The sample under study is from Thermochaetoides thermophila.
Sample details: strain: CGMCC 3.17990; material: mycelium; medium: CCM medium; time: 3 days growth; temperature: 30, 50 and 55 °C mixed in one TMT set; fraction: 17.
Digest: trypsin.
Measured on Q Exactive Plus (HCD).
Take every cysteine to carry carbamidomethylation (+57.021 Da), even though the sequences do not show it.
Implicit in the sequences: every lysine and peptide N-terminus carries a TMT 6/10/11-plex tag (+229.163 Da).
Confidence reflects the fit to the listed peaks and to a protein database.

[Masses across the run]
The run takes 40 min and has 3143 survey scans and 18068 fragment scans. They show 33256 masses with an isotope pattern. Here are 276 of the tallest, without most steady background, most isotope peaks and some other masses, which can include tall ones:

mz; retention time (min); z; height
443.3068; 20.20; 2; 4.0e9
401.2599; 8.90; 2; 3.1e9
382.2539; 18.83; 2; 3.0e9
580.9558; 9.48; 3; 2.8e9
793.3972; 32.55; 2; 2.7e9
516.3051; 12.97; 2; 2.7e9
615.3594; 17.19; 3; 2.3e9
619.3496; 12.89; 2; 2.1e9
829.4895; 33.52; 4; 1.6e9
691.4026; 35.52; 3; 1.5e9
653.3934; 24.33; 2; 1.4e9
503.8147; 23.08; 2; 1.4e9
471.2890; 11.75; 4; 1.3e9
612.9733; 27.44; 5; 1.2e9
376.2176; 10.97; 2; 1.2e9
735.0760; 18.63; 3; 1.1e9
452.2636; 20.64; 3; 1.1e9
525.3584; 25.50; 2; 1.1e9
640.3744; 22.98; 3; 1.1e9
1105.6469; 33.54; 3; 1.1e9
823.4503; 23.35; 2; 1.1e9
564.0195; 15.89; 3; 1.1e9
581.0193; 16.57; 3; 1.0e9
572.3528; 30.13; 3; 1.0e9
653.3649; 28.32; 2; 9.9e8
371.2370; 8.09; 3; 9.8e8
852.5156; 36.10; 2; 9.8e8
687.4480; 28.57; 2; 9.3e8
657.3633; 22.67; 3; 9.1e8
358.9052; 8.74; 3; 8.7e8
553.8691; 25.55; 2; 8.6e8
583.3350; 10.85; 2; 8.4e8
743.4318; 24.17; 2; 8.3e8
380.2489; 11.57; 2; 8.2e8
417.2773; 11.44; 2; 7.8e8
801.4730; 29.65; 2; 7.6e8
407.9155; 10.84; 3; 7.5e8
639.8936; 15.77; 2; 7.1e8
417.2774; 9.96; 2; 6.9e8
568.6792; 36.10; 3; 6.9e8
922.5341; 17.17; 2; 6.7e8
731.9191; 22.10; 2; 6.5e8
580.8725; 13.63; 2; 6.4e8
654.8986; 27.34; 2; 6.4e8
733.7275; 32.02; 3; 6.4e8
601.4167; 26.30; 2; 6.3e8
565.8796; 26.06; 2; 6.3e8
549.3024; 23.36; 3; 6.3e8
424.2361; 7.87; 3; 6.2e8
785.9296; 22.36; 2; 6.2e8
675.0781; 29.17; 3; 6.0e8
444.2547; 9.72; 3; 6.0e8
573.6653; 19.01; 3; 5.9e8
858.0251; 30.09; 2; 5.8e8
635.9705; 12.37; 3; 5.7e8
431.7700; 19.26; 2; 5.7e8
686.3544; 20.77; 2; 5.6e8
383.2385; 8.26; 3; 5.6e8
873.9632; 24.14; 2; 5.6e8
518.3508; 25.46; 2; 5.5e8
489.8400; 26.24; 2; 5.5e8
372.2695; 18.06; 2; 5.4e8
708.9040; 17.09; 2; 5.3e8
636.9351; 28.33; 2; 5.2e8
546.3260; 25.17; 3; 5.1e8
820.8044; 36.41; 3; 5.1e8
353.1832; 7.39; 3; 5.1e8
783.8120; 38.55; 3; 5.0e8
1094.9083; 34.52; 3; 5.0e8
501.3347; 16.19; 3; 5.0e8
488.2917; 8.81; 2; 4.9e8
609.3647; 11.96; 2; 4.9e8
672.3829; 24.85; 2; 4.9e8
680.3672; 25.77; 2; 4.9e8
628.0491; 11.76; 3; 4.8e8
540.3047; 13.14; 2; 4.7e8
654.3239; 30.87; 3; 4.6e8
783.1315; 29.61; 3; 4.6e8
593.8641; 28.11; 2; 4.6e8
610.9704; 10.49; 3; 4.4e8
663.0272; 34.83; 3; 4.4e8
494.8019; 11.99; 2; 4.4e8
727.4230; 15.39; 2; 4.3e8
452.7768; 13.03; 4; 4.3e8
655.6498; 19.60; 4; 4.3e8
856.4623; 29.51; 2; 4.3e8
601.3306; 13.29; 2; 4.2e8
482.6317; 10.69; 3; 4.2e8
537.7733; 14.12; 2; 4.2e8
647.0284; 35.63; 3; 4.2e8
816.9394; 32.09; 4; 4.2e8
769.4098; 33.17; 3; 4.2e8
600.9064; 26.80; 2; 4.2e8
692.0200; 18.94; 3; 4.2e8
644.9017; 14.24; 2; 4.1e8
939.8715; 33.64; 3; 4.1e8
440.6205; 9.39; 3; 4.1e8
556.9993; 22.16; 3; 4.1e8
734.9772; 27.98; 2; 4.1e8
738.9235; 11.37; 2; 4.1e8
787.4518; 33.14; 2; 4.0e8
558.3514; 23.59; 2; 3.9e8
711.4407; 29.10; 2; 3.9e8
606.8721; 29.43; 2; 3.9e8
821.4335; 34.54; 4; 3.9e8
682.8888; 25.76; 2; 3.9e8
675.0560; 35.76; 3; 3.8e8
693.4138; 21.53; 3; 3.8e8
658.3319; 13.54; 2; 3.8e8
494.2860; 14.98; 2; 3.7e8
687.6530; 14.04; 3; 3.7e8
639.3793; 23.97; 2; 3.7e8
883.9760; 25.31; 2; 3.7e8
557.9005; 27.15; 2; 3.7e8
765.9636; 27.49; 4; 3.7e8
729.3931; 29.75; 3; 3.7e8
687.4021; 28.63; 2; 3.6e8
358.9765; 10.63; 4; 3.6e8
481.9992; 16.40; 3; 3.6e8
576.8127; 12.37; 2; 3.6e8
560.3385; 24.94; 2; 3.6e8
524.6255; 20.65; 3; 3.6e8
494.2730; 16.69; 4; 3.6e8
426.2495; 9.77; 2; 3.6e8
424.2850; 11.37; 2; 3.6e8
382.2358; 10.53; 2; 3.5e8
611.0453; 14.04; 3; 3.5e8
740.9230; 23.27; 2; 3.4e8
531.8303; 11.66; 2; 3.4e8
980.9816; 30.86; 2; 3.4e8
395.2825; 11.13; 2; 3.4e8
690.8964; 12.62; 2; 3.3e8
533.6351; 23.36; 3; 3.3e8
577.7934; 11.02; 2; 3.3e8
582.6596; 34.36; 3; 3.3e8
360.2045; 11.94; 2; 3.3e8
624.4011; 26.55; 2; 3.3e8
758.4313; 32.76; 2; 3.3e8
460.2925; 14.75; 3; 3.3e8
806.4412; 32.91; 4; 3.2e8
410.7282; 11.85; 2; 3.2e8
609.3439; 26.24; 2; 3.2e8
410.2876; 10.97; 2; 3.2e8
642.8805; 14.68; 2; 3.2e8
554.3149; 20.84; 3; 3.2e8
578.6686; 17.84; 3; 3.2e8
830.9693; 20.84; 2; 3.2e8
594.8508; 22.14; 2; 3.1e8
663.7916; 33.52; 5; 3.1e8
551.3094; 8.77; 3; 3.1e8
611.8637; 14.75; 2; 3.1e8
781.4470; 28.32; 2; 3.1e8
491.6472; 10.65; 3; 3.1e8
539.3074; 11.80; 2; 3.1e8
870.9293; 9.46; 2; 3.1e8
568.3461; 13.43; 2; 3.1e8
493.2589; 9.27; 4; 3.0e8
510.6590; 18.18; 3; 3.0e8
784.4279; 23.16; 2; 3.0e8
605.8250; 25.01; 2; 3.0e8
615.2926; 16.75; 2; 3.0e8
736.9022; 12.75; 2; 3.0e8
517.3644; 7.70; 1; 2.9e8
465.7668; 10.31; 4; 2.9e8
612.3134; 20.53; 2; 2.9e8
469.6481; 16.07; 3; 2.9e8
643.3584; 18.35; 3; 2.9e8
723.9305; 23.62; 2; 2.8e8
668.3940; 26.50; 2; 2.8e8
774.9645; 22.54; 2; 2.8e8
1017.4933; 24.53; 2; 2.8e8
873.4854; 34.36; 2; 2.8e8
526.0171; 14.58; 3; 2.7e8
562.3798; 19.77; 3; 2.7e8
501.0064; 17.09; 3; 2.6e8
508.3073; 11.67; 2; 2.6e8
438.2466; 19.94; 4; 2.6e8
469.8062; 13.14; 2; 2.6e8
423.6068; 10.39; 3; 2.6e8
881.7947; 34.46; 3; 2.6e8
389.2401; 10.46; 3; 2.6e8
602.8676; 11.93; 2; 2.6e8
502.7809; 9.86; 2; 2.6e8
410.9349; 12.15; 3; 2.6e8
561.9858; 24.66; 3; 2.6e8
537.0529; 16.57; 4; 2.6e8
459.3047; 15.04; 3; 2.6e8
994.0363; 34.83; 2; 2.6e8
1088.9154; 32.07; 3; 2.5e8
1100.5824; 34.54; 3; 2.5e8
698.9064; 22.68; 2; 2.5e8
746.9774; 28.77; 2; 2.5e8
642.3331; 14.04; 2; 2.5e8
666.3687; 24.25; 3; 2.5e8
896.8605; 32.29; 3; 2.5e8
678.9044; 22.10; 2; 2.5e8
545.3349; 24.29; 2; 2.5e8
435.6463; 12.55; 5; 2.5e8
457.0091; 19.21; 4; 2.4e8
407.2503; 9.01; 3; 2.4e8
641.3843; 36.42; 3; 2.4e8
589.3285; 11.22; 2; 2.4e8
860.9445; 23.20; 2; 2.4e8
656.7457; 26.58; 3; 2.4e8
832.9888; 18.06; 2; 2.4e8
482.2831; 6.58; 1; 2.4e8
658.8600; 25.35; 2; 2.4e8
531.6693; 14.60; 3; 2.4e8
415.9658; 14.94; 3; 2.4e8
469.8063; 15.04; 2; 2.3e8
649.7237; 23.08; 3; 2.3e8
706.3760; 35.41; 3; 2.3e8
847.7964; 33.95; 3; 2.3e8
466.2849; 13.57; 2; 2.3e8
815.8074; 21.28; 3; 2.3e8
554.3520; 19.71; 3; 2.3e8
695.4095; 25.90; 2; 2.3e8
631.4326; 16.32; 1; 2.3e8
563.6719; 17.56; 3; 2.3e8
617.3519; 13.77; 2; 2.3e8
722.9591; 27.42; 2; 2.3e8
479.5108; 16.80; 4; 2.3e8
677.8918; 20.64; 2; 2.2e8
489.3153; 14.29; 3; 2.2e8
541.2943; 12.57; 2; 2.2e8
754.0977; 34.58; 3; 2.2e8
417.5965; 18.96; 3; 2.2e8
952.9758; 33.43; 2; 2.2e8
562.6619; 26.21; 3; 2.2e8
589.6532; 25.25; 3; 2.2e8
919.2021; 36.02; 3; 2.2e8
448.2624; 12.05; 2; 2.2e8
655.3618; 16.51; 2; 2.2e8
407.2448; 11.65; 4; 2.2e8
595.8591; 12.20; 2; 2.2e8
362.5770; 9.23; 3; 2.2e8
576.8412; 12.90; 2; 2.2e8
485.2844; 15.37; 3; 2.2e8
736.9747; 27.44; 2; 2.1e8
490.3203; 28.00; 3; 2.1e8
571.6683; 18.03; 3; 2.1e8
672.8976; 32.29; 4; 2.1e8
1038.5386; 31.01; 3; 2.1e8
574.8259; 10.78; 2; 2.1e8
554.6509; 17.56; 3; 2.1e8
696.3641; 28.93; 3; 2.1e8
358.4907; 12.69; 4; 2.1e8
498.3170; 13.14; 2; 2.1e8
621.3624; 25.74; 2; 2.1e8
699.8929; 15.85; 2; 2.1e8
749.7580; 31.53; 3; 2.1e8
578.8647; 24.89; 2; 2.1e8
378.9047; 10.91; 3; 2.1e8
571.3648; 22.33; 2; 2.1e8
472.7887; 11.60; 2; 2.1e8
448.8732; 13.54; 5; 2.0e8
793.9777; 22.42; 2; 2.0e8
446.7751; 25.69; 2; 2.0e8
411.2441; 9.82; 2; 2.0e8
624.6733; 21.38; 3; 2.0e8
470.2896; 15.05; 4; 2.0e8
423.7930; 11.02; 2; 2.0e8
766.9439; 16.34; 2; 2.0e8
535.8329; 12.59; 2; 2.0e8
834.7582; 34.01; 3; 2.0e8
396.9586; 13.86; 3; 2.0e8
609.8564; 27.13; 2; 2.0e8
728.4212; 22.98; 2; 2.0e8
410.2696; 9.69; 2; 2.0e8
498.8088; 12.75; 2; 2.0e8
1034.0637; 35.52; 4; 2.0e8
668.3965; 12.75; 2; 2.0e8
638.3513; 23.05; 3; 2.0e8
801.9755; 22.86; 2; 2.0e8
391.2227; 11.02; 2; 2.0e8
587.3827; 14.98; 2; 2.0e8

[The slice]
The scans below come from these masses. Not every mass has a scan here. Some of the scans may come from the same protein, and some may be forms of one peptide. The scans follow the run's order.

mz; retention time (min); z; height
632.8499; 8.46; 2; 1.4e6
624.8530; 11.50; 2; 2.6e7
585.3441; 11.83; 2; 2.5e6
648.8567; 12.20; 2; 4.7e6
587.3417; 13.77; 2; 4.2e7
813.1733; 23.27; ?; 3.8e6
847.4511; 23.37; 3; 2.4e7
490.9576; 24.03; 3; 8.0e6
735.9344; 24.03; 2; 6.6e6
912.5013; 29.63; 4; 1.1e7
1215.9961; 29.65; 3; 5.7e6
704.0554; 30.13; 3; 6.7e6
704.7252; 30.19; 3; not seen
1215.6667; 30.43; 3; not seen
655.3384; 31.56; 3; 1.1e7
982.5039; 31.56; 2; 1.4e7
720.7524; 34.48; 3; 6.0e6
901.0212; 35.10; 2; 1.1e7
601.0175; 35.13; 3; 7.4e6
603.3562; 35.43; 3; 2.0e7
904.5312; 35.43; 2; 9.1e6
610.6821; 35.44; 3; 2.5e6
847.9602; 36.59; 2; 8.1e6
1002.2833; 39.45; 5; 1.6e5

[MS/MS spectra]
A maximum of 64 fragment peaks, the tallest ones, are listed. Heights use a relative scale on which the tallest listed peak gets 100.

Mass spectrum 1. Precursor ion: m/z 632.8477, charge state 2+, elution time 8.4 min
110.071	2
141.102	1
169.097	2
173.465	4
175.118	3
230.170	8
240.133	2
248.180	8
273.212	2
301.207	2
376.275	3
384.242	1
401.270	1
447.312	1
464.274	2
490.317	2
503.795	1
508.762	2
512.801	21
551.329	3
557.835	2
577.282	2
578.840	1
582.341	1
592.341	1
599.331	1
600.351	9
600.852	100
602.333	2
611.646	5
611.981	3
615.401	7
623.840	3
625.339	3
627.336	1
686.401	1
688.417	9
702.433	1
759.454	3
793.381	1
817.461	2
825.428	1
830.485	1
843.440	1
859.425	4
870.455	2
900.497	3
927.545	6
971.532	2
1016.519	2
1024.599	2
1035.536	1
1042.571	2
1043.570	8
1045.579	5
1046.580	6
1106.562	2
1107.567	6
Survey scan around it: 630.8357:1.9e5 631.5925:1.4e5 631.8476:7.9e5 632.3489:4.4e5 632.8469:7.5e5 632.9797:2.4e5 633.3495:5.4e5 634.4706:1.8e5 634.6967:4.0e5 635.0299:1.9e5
Leading candidate: AM(ox)EPTNK, probability 90%
Marked peaks: 376.275 y1 | 490.317 y2 | 688.417 y4 | 817.461 y5 | 301.207 b1 | 577.282 b3 | 900.497 y6-CH4SO | 384.242 b2-CH4SO | 825.428 b6-CH4SO | 273.212 a1 | 600.852 precursor-CH4SO 2+ | 623.840 precursor-H2O 2+ | 230.170 intact tag

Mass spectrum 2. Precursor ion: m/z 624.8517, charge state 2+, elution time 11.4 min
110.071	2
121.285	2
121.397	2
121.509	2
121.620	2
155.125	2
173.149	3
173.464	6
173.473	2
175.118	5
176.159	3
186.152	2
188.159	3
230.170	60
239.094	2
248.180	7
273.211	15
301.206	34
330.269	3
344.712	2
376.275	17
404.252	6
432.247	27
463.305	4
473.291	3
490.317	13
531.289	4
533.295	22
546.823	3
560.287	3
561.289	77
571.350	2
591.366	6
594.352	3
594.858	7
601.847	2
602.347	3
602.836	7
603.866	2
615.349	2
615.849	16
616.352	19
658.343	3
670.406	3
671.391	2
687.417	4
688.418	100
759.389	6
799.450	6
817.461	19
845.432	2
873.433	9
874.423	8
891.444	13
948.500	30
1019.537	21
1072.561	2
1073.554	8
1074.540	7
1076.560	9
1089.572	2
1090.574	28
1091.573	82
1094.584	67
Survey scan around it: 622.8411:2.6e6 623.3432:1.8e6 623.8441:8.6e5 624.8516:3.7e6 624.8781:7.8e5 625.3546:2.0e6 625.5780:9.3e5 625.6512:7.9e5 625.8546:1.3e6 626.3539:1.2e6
Relative to scan 1, this peptide measures about 15.99 Da lighter. The peaks in common include that scan's b1, y1, y2, y4 and y5. Moved by the same mass: scan 1's b3 to 561.289.
Leading candidate: AMEPTNK, probability 99%
Marked peaks: 376.275 y1 | 490.317 y2 | 591.366 y3 | 688.418 y4 | 344.712 y4 2+ | 817.461 y5 | 948.500 y6 | 301.206 b1 | 432.247 b2 | 561.289 b3 | 658.343 b4 | 759.389 b5 | 873.433 b6 | 473.291 y2-NH3 | 670.406 y4-H2O | 671.391 y4-NH3 | 799.450 y5-H2O | 273.211 a1 | 404.252 a2 | 533.295 a3 | 845.432 a6 | 615.849 precursor-H2O 2+ | 230.170 intact tag | 616.352 precursor-H2O 2+ isotope

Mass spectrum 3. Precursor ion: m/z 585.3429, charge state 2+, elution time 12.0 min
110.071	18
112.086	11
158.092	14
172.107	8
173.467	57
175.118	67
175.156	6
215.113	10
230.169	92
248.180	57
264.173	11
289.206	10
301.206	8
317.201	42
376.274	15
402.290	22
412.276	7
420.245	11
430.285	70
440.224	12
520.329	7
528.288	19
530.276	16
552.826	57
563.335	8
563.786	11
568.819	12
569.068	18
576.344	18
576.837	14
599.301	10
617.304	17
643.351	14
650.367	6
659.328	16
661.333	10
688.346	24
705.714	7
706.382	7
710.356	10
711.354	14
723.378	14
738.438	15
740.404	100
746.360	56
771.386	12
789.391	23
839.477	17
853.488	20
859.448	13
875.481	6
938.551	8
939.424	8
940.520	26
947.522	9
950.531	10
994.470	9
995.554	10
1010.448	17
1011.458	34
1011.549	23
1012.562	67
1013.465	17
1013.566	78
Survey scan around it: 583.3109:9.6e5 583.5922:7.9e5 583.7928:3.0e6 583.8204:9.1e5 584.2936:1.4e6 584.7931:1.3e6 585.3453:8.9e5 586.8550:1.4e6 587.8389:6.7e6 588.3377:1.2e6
Leading candidate: SLPPNTVGR, probability 99%
Marked peaks: 175.118 y1 | 643.351 y6 | 740.404 y7 | 853.488 y8 | 317.201 b1 | 430.285 b2 | 738.438 b5 | 839.477 b6 | 938.551 b7 | 158.092 y1-NH3 | 215.113 y2-NH3 | 528.288 y5-H2O | 723.378 y7-NH3 | 412.276 b2-H2O | 289.206 a1 | 402.290 a2 | 576.344 precursor-H2O 2+ | 576.837 precursor-NH3 2+ | 112.086 Imm-R-NH3 | 230.169 intact tag

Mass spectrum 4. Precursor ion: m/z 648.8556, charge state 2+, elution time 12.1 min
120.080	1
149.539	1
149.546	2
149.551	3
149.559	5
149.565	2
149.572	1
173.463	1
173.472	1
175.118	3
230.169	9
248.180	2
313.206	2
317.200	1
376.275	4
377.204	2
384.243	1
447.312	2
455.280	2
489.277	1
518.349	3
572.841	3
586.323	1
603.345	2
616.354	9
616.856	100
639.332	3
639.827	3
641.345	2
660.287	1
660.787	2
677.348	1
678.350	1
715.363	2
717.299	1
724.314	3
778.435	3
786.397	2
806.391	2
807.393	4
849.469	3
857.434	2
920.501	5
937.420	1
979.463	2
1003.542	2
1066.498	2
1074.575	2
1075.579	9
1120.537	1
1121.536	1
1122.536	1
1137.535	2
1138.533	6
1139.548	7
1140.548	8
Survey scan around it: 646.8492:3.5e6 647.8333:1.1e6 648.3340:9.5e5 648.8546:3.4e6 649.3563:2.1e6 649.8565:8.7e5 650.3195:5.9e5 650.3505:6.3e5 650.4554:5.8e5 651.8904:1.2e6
Leading candidate: M(ox)AAMEAAK, probability 90%
Marked peaks: 376.275 y1 | 447.312 y2 | 518.349 y3 | 778.435 y5 | 849.469 y6 | 920.501 y7 | 377.204 b1 | 384.243 b2-CH4SO | 455.280 b3-CH4SO | 586.323 b4-CH4SO | 715.363 b5-CH4SO | 786.397 b6-CH4SO | 857.434 b7-CH4SO | 616.856 precursor-CH4SO 2+ | 230.169 intact tag

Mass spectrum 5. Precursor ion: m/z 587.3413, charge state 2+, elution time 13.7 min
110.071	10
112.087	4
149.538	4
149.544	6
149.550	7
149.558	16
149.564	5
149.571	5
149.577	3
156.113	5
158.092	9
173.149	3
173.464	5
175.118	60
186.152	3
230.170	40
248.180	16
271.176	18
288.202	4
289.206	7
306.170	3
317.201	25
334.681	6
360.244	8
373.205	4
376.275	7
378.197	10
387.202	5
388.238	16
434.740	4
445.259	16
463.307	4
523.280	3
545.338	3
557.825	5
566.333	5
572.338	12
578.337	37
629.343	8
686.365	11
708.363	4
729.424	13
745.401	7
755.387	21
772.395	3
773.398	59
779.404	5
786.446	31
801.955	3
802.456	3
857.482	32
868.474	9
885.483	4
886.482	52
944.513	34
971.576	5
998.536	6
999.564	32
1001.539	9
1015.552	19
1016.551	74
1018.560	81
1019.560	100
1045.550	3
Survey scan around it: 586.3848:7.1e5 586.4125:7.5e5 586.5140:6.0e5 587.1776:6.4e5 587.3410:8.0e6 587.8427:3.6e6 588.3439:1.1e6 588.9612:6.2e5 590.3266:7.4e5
Leading candidate: SAGPSGSILR, probability 99%
Marked peaks: 175.118 y1 | 288.202 y2 | 545.338 y5 | 729.424 y7 | 786.446 y8 | 857.482 y9 | 317.201 b1 | 388.238 b2 | 445.259 b3 | 629.343 b5 | 686.365 b6 | 773.398 b7 | 886.482 b8 | 999.564 b9 | 158.092 y1-NH3 | 271.176 y2-NH3 | 755.387 b7-H2O | 868.474 b8-H2O | 289.206 a1 | 360.244 a2 | 745.401 a7 | 578.337 precursor-H2O 2+ | 112.087 Imm-R-NH3 | 230.170 intact tag

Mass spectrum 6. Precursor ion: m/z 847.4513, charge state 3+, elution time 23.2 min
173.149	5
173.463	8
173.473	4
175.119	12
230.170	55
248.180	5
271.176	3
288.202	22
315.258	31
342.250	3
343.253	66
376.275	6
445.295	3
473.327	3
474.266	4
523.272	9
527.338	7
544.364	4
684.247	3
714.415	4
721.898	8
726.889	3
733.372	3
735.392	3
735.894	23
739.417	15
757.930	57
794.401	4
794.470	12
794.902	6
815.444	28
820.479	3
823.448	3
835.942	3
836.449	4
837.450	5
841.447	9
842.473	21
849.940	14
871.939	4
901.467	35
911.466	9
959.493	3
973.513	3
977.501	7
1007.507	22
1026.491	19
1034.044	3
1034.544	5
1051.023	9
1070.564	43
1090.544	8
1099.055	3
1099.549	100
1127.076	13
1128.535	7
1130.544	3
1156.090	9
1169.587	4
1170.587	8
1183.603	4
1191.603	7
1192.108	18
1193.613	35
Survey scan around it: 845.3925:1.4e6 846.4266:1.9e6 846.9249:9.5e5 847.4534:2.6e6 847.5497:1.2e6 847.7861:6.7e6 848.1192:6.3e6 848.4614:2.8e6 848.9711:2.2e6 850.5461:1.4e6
Leading candidate: LPSPDGDDSKPMPSAIGELR, probability 99%
Marked peaks: 175.119 y1 | 288.202 y2 | 474.266 y4 | 842.473 y8 | 973.513 y9 | 1070.564 y10 | 714.415 y11 2+ | 757.930 y12 2+ | 815.444 y13 2+ | 901.467 y15 2+ | 1007.507 y17 2+ | 1051.023 y18 2+ | 1099.549 y19 2+ | 733.372 y19 3+ | 343.253 b1 | 527.338 b3 | 739.417 b5 | 911.466 b7 | 1026.491 b8 | 735.894 b10 2+ | 849.940 b12 2+ | 977.501 b15 2+ | 1034.044 b16 2+ | 1127.076 b18 2+ | 271.176 y2-NH3 | 1090.544 y19-H2O 2+ | 726.889 b10-H2O 2+ | 315.258 a1 | 841.447 precursor-H2O 3+ | 445.295 internal-SK | 230.170 intact tag | 1034.544 b16 2+ isotope

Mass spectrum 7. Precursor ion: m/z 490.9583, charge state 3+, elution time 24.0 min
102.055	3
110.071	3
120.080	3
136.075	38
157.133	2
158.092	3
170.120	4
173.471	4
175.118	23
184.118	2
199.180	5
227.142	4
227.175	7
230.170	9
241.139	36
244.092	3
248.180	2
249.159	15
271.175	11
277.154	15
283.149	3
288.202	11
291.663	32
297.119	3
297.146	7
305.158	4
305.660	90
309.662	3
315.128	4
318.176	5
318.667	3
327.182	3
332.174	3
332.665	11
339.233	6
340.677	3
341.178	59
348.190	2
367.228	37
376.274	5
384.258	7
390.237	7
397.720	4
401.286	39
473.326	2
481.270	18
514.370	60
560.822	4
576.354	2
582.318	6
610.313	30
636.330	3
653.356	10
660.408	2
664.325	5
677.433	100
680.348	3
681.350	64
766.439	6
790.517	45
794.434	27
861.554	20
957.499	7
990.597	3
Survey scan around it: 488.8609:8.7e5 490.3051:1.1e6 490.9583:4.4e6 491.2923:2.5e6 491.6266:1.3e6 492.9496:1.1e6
Leading candidate: HNEALYIILR, probability 99%
Marked peaks: 175.118 y1 | 288.202 y2 | 401.286 y3 | 514.370 y4 | 677.433 y5 | 790.517 y6 | 861.554 y7 | 990.597 y8 | 367.228 b1 | 184.118 b1 2+ | 481.270 b2 | 241.139 b2 2+ | 610.313 b3 | 305.660 b3 2+ | 681.350 b4 | 341.178 b4 2+ | 794.434 b5 | 397.720 b5 2+ | 957.499 b6 | 158.092 y1-NH3 | 271.175 y2-NH3 | 384.258 y3-NH3 | 660.408 y5-NH3 | 297.146 b3-NH3 2+ | 664.325 b4-NH3 | 332.174 b4-H2O 2+ | 332.665 b4-NH3 2+ | 339.233 a1 | 582.318 a3 | 653.356 a4 | 766.439 a5 | 199.180 internal-II-CO | 227.175 internal-II | 244.092 internal-NE | 249.159 internal-LY-CO | 277.154 internal-LY | 297.119 internal-NEA-H2O | 315.128 internal-NEA | 348.190 internal-ALY | 390.237 internal-LYI | 102.055 Imm-E | 110.071 Imm-H | 136.075 Imm-Y | 230.170 intact tag

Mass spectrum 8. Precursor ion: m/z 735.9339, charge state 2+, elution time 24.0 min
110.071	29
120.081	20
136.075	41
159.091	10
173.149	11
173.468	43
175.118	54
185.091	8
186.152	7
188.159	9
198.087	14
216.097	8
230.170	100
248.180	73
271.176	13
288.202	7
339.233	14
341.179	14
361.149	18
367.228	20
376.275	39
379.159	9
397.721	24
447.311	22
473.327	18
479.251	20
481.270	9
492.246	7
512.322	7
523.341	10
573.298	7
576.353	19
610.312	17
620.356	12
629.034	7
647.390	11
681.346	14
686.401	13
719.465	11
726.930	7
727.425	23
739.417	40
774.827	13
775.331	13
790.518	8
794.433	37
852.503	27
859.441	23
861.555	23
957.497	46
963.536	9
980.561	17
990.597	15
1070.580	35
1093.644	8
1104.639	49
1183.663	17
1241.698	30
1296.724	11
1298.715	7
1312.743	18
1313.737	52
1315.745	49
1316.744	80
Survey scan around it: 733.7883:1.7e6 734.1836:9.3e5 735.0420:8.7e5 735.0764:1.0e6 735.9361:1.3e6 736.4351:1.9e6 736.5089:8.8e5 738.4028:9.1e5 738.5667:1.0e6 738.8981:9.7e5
The same neutral mass as scan 7, at another charge and at about the same time. Recurring here: scan 7's b5, b5 2+, b6, y1, y2, y6, y7 and y8.
Leading candidate: HNEALYIILR, probability 99%
Marked peaks: 175.118 y1 | 288.202 y2 | 790.518 y6 | 861.555 y7 | 990.597 y8 | 1104.639 y9 | 367.228 b1 | 481.270 b2 | 610.312 b3 | 681.346 b4 | 794.433 b5 | 397.721 b5 2+ | 957.497 b6 | 479.251 b6 2+ | 1070.580 b7 | 1183.663 b8 | 271.176 y2-NH3 | 339.233 a1 | 726.930 precursor-H2O 2+ | 727.425 precursor-NH3 2+ | 110.071 Imm-H | 136.075 Imm-Y | 230.170 intact tag

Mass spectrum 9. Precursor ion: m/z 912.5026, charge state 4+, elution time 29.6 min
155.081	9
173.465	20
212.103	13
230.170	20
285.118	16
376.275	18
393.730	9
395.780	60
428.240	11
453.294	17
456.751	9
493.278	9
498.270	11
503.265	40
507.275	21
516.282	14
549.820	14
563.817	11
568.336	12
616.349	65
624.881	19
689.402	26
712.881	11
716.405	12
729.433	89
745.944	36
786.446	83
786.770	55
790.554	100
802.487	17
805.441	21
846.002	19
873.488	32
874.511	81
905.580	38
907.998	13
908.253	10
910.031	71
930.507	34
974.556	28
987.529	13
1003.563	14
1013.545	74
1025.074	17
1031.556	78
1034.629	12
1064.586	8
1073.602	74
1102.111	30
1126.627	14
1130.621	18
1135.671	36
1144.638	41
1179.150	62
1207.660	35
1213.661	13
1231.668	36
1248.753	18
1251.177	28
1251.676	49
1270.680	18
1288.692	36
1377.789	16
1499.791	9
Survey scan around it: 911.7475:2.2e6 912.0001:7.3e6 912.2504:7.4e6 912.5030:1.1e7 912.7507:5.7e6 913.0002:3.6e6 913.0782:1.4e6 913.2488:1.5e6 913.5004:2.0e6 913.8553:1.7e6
Leading candidate: TGDLLGSGTISGPGGPTEAGSLLEITEN(deam)GKK with an M+2 precursor, probability 90%
Marked peaks: 376.275 y1 | 790.554 y3 | 395.780 y3 2+ | 905.580 y4 | 453.294 y4 2+ | 1034.629 y5 | 1135.671 y6 | 568.336 y6 2+ | 1248.753 y7 | 624.881 y7 2+ | 1377.789 y8 | 689.402 y8 2+ | 745.944 y9 2+ | 802.487 y10 2+ | 846.002 y11 2+ | 874.511 y12 2+ | 910.031 y13 2+ | 974.556 y14 2+ | 1025.074 y15 2+ | 1073.602 y16 2+ | 1102.111 y17 2+ | 1130.621 y18 2+ | 1179.150 y19 2+ | 1207.660 y20 2+ | 805.441 y20 3+ | 1251.177 y21 2+ | 503.265 b3 | 616.349 b4 | 729.433 b5 | 873.488 b7 | 930.507 b8 | 1031.556 b9 | 1144.638 b10 | 1231.668 b11 | 1288.692 b12 | 1499.791 b15 | 1013.545 b9-H2O | 1126.627 b10-H2O | 1213.661 b11-H2O | 1270.680 b12-H2O | 1003.563 a9 | 155.081 internal-GP | 212.103 internal-GPG | 230.170 intact tag | 1251.676 y21 2+ isotope

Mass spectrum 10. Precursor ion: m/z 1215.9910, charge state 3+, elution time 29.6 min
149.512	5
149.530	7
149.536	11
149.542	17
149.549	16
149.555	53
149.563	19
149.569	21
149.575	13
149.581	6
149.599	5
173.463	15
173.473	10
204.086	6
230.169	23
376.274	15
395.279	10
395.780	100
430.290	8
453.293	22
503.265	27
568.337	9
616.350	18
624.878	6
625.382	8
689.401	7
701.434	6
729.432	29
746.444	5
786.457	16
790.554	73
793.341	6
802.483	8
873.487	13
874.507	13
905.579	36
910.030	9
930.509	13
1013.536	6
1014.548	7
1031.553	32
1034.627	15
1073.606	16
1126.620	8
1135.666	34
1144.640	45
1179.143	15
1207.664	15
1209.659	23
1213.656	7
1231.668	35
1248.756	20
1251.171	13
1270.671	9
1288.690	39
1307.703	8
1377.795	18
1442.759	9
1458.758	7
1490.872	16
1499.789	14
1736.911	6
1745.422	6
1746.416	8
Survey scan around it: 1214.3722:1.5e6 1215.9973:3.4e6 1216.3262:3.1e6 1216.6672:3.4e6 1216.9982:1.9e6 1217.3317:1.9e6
Leading candidate: TGDLLGSGTISGPGGPTEAGSLLEITEN(deam)GKK with an M+1 precursor, probability 90%
Marked peaks: 376.274 y1 | 790.554 y3 | 395.780 y3 2+ | 905.579 y4 | 453.293 y4 2+ | 1034.627 y5 | 1135.666 y6 | 568.337 y6 2+ | 1248.756 y7 | 624.878 y7 2+ | 1377.795 y8 | 689.401 y8 2+ | 1490.872 y9 | 802.483 y10 2+ | 874.507 y12 2+ | 910.030 y13 2+ | 1073.606 y16 2+ | 1179.143 y19 2+ | 1207.664 y20 2+ | 1251.171 y21 2+ | 1307.703 y22 2+ | 1458.758 y26 2+ | 503.265 b3 | 616.350 b4 | 729.432 b5 | 786.457 b6 | 873.487 b7 | 930.509 b8 | 1031.553 b9 | 1144.640 b10 | 1231.668 b11 | 1288.690 b12 | 1442.759 b14 | 1499.789 b15 | 1013.536 b9-H2O | 1126.620 b10-H2O | 1213.656 b11-H2O | 1270.671 b12-H2O | 701.434 a5 | 1209.659 precursor-H2O 3+ | 230.169 intact tag | 625.382 y7 2+ isotope | 1014.548 b9-H2O isotope

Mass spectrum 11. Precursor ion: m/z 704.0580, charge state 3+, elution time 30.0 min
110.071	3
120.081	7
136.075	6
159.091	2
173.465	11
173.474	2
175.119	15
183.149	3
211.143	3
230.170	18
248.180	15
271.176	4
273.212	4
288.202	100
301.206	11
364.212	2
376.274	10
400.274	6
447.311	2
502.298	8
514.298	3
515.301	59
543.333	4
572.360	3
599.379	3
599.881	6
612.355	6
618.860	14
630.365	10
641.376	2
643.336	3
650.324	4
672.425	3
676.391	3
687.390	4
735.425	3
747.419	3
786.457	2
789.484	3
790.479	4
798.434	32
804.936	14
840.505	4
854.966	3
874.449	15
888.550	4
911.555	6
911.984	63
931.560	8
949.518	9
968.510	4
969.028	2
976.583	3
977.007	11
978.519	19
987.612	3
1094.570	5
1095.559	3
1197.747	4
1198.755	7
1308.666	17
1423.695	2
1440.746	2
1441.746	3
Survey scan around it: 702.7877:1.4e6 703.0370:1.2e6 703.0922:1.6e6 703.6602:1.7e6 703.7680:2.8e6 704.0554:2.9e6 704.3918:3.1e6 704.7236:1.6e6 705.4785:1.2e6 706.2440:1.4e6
Leading candidate: AVDPFDYVKDVDIR, probability 99%
Marked peaks: 175.119 y1 | 288.202 y2 | 502.298 y4 | 618.860 y8 2+ | 798.434 y11 2+ | 301.206 b1 | 400.274 b2 | 515.301 b3 | 612.355 b4 | 874.449 b6 | 747.419 b9 2+ | 804.936 b10 2+ | 911.984 b12 2+ | 271.176 y2-NH3 | 273.212 a1 | 572.360 internal-VKD | 687.390 internal-KDVD | 735.425 internal-DYVK | 120.081 Imm-F | 136.075 Imm-Y | 230.170 intact tag

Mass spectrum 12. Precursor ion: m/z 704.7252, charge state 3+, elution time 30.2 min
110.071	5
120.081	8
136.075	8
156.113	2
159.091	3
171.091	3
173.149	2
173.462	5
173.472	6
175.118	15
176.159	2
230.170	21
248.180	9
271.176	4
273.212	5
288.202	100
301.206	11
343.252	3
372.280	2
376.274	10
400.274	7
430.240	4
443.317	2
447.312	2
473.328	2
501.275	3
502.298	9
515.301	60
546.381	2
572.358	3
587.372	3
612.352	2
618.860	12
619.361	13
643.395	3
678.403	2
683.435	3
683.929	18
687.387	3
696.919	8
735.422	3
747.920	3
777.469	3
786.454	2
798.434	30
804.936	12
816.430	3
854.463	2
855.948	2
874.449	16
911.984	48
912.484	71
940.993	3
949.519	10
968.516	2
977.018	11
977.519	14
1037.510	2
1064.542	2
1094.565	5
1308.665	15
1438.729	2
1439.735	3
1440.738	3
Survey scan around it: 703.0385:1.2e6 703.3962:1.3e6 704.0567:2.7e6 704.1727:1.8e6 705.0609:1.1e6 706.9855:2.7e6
Leading candidate: AVDPFDYVKDVDIR with an M+2 precursor, probability 99%
Marked peaks: 175.118 y1 | 288.202 y2 | 502.298 y4 | 618.860 y8 2+ | 798.434 y11 2+ | 855.948 y12 2+ | 301.206 b1 | 400.274 b2 | 515.301 b3 | 612.352 b4 | 874.449 b6 | 1037.510 b7 | 804.936 b10 2+ | 854.463 b11 2+ | 911.984 b12 2+ | 968.516 b13 2+ | 271.176 y2-NH3 | 273.212 a1 | 372.280 a2 | 572.358 internal-VKD | 687.387 internal-KDVD | 735.422 internal-DYVK | 120.081 Imm-F | 136.075 Imm-Y | 230.170 intact tag | 619.361 y8 2+ isotope | 912.484 b12 2+ isotope

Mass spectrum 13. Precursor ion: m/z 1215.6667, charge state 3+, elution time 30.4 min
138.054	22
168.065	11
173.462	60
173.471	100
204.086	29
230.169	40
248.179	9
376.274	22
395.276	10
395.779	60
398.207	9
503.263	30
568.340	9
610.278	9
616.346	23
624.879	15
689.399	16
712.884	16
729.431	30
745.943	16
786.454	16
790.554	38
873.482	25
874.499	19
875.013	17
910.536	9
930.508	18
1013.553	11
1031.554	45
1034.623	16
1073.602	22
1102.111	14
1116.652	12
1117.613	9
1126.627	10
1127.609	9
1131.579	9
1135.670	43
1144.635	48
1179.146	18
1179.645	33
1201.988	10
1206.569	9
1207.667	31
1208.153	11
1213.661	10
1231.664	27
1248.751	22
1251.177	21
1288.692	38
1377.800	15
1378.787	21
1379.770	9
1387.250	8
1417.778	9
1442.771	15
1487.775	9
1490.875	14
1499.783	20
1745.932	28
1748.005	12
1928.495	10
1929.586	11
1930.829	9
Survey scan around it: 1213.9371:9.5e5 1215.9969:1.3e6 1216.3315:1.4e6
Leading candidate: TGDLLGSGTISGPGGPTEAGSLLEITEN(deam)GKK, probability 98%
Marked peaks: 376.274 y1 | 790.554 y3 | 395.779 y3 2+ | 1034.623 y5 | 1135.670 y6 | 568.340 y6 2+ | 1248.751 y7 | 624.879 y7 2+ | 1377.800 y8 | 689.399 y8 2+ | 1490.875 y9 | 745.943 y9 2+ | 1748.005 y12 | 1073.602 y16 2+ | 1102.111 y17 2+ | 1179.146 y19 2+ | 1207.667 y20 2+ | 1251.177 y21 2+ | 503.263 b3 | 616.346 b4 | 729.431 b5 | 786.454 b6 | 873.482 b7 | 930.508 b8 | 1031.554 b9 | 1144.635 b10 | 1231.664 b11 | 1288.692 b12 | 1442.771 b14 | 1499.783 b15 | 1013.553 b9-H2O | 1126.627 b10-H2O | 1213.661 b11-H2O | 230.169 intact tag | 1179.645 y19 2+ isotope

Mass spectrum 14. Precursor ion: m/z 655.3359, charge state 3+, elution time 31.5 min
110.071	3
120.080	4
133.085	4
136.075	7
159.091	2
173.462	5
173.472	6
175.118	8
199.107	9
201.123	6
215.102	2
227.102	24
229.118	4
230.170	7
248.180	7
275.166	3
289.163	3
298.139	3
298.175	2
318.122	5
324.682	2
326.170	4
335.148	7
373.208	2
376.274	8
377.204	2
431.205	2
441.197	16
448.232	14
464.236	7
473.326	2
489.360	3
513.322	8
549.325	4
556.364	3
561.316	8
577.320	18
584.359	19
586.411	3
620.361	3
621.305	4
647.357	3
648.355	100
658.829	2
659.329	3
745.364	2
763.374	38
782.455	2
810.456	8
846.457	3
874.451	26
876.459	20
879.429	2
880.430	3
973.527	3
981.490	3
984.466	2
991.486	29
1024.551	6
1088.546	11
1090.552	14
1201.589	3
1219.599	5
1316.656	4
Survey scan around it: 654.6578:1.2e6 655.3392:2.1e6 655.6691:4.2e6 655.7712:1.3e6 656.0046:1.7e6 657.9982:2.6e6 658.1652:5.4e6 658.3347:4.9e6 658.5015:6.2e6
Leading candidate: M(ox)SLAPEVDLDSLICR, probability 99%
Marked peaks: 175.118 y1 | 335.148 y2 | 448.232 y3 | 561.316 y4 | 763.374 y6 | 876.459 y7 | 991.486 y8 | 1090.552 y9 | 1219.599 y10 | 658.829 y11 2+ | 377.204 b1 | 464.236 b2 | 577.320 b3 | 648.355 b4 | 874.451 b6 | 973.527 b7 | 1088.546 b8 | 1316.656 b10 | 318.122 y2-NH3 | 431.205 y3-NH3 | 745.364 y6-H2O | 1201.589 y10-H2O | 513.322 b3-CH4SO | 584.359 b4-CH4SO | 810.456 b6-CH4SO | 1024.551 b8-CH4SO | 549.325 a3 | 620.361 a4 | 846.457 a6 | 199.107 internal-PE-CO | 201.123 internal-SL | 215.102 internal-VD | 227.102 internal-PE | 229.118 internal-EV | 298.139 internal-APE | 326.170 internal-PEV | 441.197 internal-PEVD | 230.170 intact tag | 659.329 y11 2+ isotope

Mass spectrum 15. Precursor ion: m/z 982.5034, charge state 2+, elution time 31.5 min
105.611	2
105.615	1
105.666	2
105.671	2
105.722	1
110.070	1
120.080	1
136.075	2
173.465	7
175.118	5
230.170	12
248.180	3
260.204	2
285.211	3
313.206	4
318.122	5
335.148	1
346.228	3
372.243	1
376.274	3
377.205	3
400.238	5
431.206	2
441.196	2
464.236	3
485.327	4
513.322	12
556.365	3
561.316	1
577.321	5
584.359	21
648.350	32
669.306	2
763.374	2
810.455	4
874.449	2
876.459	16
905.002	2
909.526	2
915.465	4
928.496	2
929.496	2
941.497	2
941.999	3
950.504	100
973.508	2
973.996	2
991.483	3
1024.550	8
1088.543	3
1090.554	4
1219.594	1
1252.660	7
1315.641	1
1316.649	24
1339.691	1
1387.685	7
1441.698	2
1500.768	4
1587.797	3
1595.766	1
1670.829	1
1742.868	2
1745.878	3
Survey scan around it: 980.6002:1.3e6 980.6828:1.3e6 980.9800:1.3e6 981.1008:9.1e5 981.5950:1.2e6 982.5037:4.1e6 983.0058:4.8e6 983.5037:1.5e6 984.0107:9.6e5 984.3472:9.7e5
The same neutral mass as scan 14, at another charge and at about the same time. The peaks in common include scan 14's y1, y2, y4, y6, y7, y8, y9 and y10.
Leading candidate: M(ox)SLAPEVDLDSLICR, probability 99%
Marked peaks: 175.118 y1 | 335.148 y2 | 561.316 y4 | 763.374 y6 | 876.459 y7 | 991.483 y8 | 1090.554 y9 | 1219.594 y10 | 1387.685 y12 | 1500.768 y13 | 1587.797 y14 | 377.205 b1 | 464.236 b2 | 577.321 b3 | 648.350 b4 | 874.449 b6 | 1088.543 b8 | 1316.649 b10 | 318.122 y2-NH3 | 431.206 y3-NH3 | 400.238 b2-CH4SO | 513.322 b3-CH4SO | 584.359 b4-CH4SO | 810.455 b6-CH4SO | 909.526 b7-CH4SO | 1024.550 b8-CH4SO | 1252.660 b10-CH4SO | 1339.691 b11-CH4SO | 950.504 precursor-CH4SO 2+ | 973.996 precursor-NH3 2+ | 441.196 internal-PEVD | 669.306 internal-PEVDLD | 230.170 intact tag

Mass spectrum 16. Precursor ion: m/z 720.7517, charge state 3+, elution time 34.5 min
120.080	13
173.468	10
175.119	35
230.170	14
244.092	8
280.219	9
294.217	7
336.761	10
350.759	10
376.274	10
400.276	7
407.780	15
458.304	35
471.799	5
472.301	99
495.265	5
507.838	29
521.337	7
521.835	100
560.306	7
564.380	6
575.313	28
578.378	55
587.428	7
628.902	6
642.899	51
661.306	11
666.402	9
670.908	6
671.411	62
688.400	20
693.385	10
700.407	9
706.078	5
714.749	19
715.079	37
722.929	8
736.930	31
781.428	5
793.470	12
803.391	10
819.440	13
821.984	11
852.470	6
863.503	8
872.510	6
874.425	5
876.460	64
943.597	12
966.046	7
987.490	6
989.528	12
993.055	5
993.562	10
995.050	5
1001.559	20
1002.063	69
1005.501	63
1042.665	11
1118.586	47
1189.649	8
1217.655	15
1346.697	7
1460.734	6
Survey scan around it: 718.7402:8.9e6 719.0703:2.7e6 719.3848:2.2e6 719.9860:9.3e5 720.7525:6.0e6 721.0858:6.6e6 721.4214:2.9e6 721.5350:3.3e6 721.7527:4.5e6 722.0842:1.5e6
Leading candidate: KINEVIEGMIGTLER, probability 99%
Marked peaks: 175.119 y1 | 575.313 y5 | 688.400 y6 | 819.440 y7 | 876.460 y8 | 1005.501 y9 | 1118.586 y10 | 1217.655 y11 | 1346.697 y12 | 1460.734 y13 | 587.428 b1 | 294.217 b1 2+ | 350.759 b2 2+ | 407.780 b3 2+ | 943.597 b4 | 472.301 b4 2+ | 1042.665 b5 | 521.835 b5 2+ | 578.378 b6 2+ | 642.899 b7 2+ | 671.411 b8 2+ | 736.930 b9 2+ | 793.470 b10 2+ | 821.984 b11 2+ | 872.510 b12 2+ | 993.562 b14 2+ | 987.490 y9-H2O | 863.503 b12-H2O 2+ | 714.749 precursor-H2O 3+ | 715.079 precursor-NH3 3+ | 244.092 internal-NE | 230.170 intact tag

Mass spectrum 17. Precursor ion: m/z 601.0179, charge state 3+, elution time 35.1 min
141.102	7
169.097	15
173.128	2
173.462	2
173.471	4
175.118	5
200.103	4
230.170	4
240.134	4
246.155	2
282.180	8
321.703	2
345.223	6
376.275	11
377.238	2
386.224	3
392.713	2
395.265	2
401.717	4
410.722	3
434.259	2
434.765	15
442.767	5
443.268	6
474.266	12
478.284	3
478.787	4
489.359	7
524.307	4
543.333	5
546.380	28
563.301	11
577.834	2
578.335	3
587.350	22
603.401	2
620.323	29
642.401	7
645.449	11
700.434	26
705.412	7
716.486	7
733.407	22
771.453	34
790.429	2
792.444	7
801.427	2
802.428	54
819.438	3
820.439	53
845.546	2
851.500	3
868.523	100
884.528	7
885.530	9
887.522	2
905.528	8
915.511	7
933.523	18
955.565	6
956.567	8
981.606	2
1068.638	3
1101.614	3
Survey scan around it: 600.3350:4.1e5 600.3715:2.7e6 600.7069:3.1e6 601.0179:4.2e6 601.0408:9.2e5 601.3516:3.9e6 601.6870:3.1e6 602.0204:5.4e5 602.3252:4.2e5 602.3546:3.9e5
Leading candidate: FGEGLSLPALLEVAR, probability 99%
Marked peaks: 175.118 y1 | 246.155 y2 | 345.223 y3 | 474.266 y4 | 587.350 y5 | 700.434 y6 | 868.523 y8 | 434.765 y8 2+ | 981.606 y9 | 1068.638 y10 | 377.238 b1 | 434.259 b2 | 563.301 b3 | 620.323 b4 | 733.407 b5 | 820.439 b6 | 933.523 b7 | 1101.614 b9 | 851.500 y8-NH3 | 802.428 b6-H2O | 915.511 b7-H2O | 705.412 a5 | 792.444 a6 | 905.528 a7 | 141.102 internal-PA-CO | 169.097 internal-PA | 282.180 internal-LPA | 395.265 internal-LPAL | 524.307 internal-PALLE | 230.170 intact tag

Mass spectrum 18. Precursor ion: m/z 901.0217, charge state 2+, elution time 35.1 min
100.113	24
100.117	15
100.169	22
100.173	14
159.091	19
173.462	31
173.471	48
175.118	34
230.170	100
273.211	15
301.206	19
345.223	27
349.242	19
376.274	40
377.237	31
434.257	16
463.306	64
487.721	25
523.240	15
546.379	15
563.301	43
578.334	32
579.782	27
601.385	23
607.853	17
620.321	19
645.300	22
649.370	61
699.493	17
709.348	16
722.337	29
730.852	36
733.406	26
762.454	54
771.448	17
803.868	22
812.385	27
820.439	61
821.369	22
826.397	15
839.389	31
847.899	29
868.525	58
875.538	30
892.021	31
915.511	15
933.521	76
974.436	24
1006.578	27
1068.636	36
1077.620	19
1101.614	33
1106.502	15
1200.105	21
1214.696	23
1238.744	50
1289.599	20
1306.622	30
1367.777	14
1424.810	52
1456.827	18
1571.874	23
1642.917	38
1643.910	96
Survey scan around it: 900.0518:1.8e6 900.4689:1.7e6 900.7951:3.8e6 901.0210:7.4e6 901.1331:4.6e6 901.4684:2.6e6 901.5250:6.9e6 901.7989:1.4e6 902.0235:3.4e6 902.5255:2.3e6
Same neutral mass as scan 17, at another charge and at about the same time. Shared peaks include that scan's b5, b6, b7, b9, y1, y3, y8 and y10.
Leading candidate: FGEGLSLPALLEVAR, probability 99%
Marked peaks: 175.118 y1 | 345.223 y3 | 868.525 y8 | 1068.636 y10 | 1238.744 y12 | 1367.777 y13 | 1424.810 y14 | 377.237 b1 | 434.257 b2 | 563.301 b3 | 620.321 b4 | 733.406 b5 | 820.439 b6 | 933.521 b7 | 1101.614 b9 | 1214.696 b10 | 1456.827 b12 | 915.511 b7-H2O | 349.242 a1 | 892.021 precursor-H2O 2+ | 230.170 intact tag

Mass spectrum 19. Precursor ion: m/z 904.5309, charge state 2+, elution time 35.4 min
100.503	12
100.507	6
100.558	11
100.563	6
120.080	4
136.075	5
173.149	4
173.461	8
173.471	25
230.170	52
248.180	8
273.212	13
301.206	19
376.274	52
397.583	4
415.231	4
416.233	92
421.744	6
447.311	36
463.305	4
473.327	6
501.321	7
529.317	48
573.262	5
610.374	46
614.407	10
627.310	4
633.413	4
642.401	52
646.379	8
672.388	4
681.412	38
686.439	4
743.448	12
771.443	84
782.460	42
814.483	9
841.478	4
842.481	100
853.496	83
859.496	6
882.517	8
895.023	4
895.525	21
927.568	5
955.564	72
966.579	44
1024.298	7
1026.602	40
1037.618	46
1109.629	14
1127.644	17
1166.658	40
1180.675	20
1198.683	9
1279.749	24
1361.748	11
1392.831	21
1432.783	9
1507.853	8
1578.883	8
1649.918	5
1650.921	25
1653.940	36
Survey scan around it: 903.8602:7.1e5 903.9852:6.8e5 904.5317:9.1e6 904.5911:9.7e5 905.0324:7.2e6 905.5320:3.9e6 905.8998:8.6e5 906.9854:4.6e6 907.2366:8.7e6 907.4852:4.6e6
Leading candidate: ADLLEAIATAYAK, probability 99%
Marked peaks: 376.274 y1 | 447.311 y2 | 610.374 y3 | 681.412 y4 | 782.460 y5 | 853.496 y6 | 966.579 y7 | 1037.618 y8 | 1166.658 y9 | 1279.749 y10 | 1392.831 y11 | 1507.853 y12 | 301.206 b1 | 416.233 b2 | 529.317 b3 | 642.401 b4 | 771.443 b5 | 842.481 b6 | 955.564 b7 | 1026.602 b8 | 1127.644 b9 | 1198.683 b10 | 1361.748 b11 | 1432.783 b12 | 1109.629 b9-H2O | 1180.675 b10-H2O | 273.212 a1 | 501.321 a3 | 614.407 a4 | 743.448 a5 | 814.483 a6 | 927.568 a7 | 895.525 precursor-H2O 2+ | 136.075 Imm-Y | 230.170 intact tag

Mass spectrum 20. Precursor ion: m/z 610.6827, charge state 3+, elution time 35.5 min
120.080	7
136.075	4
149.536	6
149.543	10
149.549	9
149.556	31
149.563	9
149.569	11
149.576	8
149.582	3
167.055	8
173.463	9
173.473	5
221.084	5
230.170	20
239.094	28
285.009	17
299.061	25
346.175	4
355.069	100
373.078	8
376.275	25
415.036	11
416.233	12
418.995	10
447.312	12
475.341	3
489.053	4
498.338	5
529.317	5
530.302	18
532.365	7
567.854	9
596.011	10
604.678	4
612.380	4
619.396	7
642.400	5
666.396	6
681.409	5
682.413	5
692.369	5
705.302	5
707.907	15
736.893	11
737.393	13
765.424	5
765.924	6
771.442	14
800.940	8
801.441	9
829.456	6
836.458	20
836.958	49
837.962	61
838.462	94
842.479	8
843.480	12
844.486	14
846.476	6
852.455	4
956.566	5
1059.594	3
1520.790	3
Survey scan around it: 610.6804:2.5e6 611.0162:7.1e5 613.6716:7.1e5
Leading candidate: not identified

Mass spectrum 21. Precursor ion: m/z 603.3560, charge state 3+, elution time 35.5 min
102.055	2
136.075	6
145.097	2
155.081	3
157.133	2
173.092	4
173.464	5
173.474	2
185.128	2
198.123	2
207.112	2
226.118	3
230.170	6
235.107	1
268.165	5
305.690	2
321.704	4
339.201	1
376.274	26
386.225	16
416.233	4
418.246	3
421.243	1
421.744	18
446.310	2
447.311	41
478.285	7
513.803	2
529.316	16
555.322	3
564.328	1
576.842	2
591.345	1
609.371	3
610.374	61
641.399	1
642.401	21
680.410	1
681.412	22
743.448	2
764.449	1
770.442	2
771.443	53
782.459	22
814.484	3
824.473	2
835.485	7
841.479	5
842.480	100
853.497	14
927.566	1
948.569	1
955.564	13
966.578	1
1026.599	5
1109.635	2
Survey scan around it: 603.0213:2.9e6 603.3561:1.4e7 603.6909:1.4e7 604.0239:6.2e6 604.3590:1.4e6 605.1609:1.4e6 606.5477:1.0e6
The same neutral mass as scan 19, at another charge and at about the same time. The peaks in common include that scan's b8, y1, y2, y3, y4, y5, y6 and y7.
Leading candidate: ADLLEAIATAYAK, probability 99%
Marked peaks: 376.274 y1 | 447.311 y2 | 610.374 y3 | 305.690 y3 2+ | 681.412 y4 | 782.459 y5 | 853.497 y6 | 966.578 y7 | 416.233 b2 | 529.316 b3 | 642.401 b4 | 771.443 b5 | 842.480 b6 | 955.564 b7 | 1026.599 b8 | 764.449 y5-H2O | 835.485 y6-H2O | 418.246 y6-H2O 2+ | 948.569 y7-H2O | 824.473 b6-H2O | 1109.635 b9-H2O | 743.448 a5 | 814.484 a6 | 927.566 a7 | 145.097 internal-AT-CO | 155.081 internal-AT-H2O | 157.133 internal-AI-CO | 173.092 internal-AT | 185.128 internal-AI | 207.112 internal-AY-CO | 235.107 internal-AY | 102.055 Imm-E | 136.075 Imm-Y | 230.170 intact tag

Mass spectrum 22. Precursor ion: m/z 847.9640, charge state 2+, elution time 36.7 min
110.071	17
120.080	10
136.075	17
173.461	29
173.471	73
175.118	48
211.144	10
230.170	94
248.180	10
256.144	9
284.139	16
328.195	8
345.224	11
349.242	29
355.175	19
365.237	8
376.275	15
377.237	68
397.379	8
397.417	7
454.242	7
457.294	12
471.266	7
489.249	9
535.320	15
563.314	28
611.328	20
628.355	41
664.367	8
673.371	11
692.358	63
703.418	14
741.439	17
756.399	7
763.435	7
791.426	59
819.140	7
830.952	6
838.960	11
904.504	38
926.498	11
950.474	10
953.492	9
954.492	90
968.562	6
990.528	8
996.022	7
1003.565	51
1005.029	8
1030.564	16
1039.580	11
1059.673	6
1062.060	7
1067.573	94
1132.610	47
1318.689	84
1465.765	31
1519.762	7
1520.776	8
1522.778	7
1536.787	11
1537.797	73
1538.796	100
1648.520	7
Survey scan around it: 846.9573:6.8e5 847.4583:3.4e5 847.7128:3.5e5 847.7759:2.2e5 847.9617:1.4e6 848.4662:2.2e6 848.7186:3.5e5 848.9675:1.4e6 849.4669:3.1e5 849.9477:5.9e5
Leading candidate: FWEVYLPWAVR, probability 99%
Marked peaks: 175.118 y1 | 345.224 y3 | 628.355 y5 | 741.439 y6 | 904.504 y7 | 1003.565 y8 | 1132.610 y9 | 1318.689 y10 | 377.237 b1 | 563.314 b2 | 692.358 b3 | 791.426 b4 | 954.492 b5 | 1067.573 b6 | 328.195 y3-NH3 | 611.328 y5-NH3 | 349.242 a1 | 535.320 a2 | 664.367 a3 | 763.435 a4 | 926.498 a5 | 1039.580 a6 | 838.960 precursor-H2O 2+ | 211.144 internal-LP | 256.144 internal-PW-CO | 284.139 internal-PW | 355.175 internal-PWA | 454.242 internal-PWAV | 120.080 Imm-F | 136.075 Imm-Y | 230.170 intact tag

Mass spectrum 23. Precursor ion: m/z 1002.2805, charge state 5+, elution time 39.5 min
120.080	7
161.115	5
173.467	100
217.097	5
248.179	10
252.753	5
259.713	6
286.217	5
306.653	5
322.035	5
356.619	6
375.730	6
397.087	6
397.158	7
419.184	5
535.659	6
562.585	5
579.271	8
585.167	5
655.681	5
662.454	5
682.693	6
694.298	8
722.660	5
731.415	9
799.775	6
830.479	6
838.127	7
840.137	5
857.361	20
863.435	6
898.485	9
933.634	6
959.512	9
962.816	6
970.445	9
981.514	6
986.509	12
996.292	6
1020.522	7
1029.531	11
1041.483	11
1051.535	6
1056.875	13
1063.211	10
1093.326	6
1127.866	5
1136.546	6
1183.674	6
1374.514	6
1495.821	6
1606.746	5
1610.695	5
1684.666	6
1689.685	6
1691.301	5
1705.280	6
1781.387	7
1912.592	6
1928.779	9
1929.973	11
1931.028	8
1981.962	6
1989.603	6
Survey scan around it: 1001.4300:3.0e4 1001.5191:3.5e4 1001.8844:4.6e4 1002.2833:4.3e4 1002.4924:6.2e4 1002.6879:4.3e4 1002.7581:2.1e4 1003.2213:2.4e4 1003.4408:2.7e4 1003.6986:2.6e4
Leading candidate: none found

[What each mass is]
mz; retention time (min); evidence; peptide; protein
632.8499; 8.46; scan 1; AM(ox)EPTNK; Vacuolar protein sorting-associated protein 1 (G0SFF0)
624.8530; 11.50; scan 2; AMEPTNK; Vacuolar protein sorting-associated protein 1 (G0SFF0)
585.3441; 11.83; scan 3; SLPPNTVGR; COQ4
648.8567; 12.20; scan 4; M(ox)AAMEAAK; COQ4
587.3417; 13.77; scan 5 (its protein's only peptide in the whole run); SAGPSGSILR; Fe2OG dioxygenase domain-containing protein (G0SG45) (rests on one peptide)
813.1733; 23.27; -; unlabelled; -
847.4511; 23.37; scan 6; LPSPDGDDSKPMPSAIGELR; Orotate phosphoribosyltransferase (G0S8F0)
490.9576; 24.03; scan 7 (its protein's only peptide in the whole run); HNEALYIILR; Twinfilin (G0S3K3) (rests on one peptide)
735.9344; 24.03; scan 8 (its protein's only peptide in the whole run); HNEALYIILR; Twinfilin (G0S3K3) (rests on one peptide)
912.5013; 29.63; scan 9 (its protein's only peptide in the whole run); TGDLLGSGTISGPGGPTEAGSLLEITEN(deam)GKK with an M+2 precursor; Fumarylacetoacetase (G0S971) (rests on one peptide)
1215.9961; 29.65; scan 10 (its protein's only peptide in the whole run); TGDLLGSGTISGPGGPTEAGSLLEITEN(deam)GKK with an M+1 precursor; Fumarylacetoacetase (G0S971) (rests on one peptide)
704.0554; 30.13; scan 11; AVDPFDYVKDVDIR; Vacuolar protein sorting-associated protein 1 (G0SFF0)
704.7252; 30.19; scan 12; AVDPFDYVKDVDIR with an M+2 precursor; Vacuolar protein sorting-associated protein 1 (G0SFF0)
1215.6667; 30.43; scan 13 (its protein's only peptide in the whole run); TGDLLGSGTISGPGGPTEAGSLLEITEN(deam)GKK; Fumarylacetoacetase (G0S971) (rests on one peptide)
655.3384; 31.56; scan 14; M(ox)SLAPEVDLDSLICR; 26S proteasome regulatory subunit 6B homolog (G0S283)
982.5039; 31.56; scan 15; M(ox)SLAPEVDLDSLICR; 26S proteasome regulatory subunit 6B homolog (G0S283)
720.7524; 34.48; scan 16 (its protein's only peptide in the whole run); KINEVIEGMIGTLER; DUO1 (rests on one peptide)
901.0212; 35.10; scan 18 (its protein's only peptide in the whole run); FGEGLSLPALLEVAR; BTB domain-containing protein (G0SD17) (rests on one peptide)
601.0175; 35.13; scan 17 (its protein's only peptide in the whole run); FGEGLSLPALLEVAR; BTB domain-containing protein (G0SD17) (rests on one peptide)
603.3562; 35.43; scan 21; ADLLEAIATAYAK; Orotate phosphoribosyltransferase (G0S8F0)
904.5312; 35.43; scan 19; ADLLEAIATAYAK; Orotate phosphoribosyltransferase (G0S8F0)
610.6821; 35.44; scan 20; unlabelled; -
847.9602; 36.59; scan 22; FWEVYLPWAVR; COQ4
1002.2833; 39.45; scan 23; unlabelled; -

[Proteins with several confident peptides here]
- Scans 1, 2, 11 and 12: 2 peptides of Vacuolar protein sorting-associated protein 1 (CTHT_0061810, G0SFF0, Chaetomium thermophilum). These scans cover residues 407-420 and 500-506 of its 698 residues.
- Scans 3, 4 and 22: 3 peptides of 4-hydroxy-3-methoxy-5-polyprenylbenzoate decarboxylase (COQ4, G0S1C7, Chaetomium thermophilum). These scans cover residues 143-151, 239-249 and 309-316 of its 323 residues.
- Scans 6, 19 and 21: 2 peptides of Orotate phosphoribosyltransferase (CTHT_0029650, G0S8F0, Chaetomium thermophilum). These scans cover residues 46-58 and 172-191 of its 234 residues.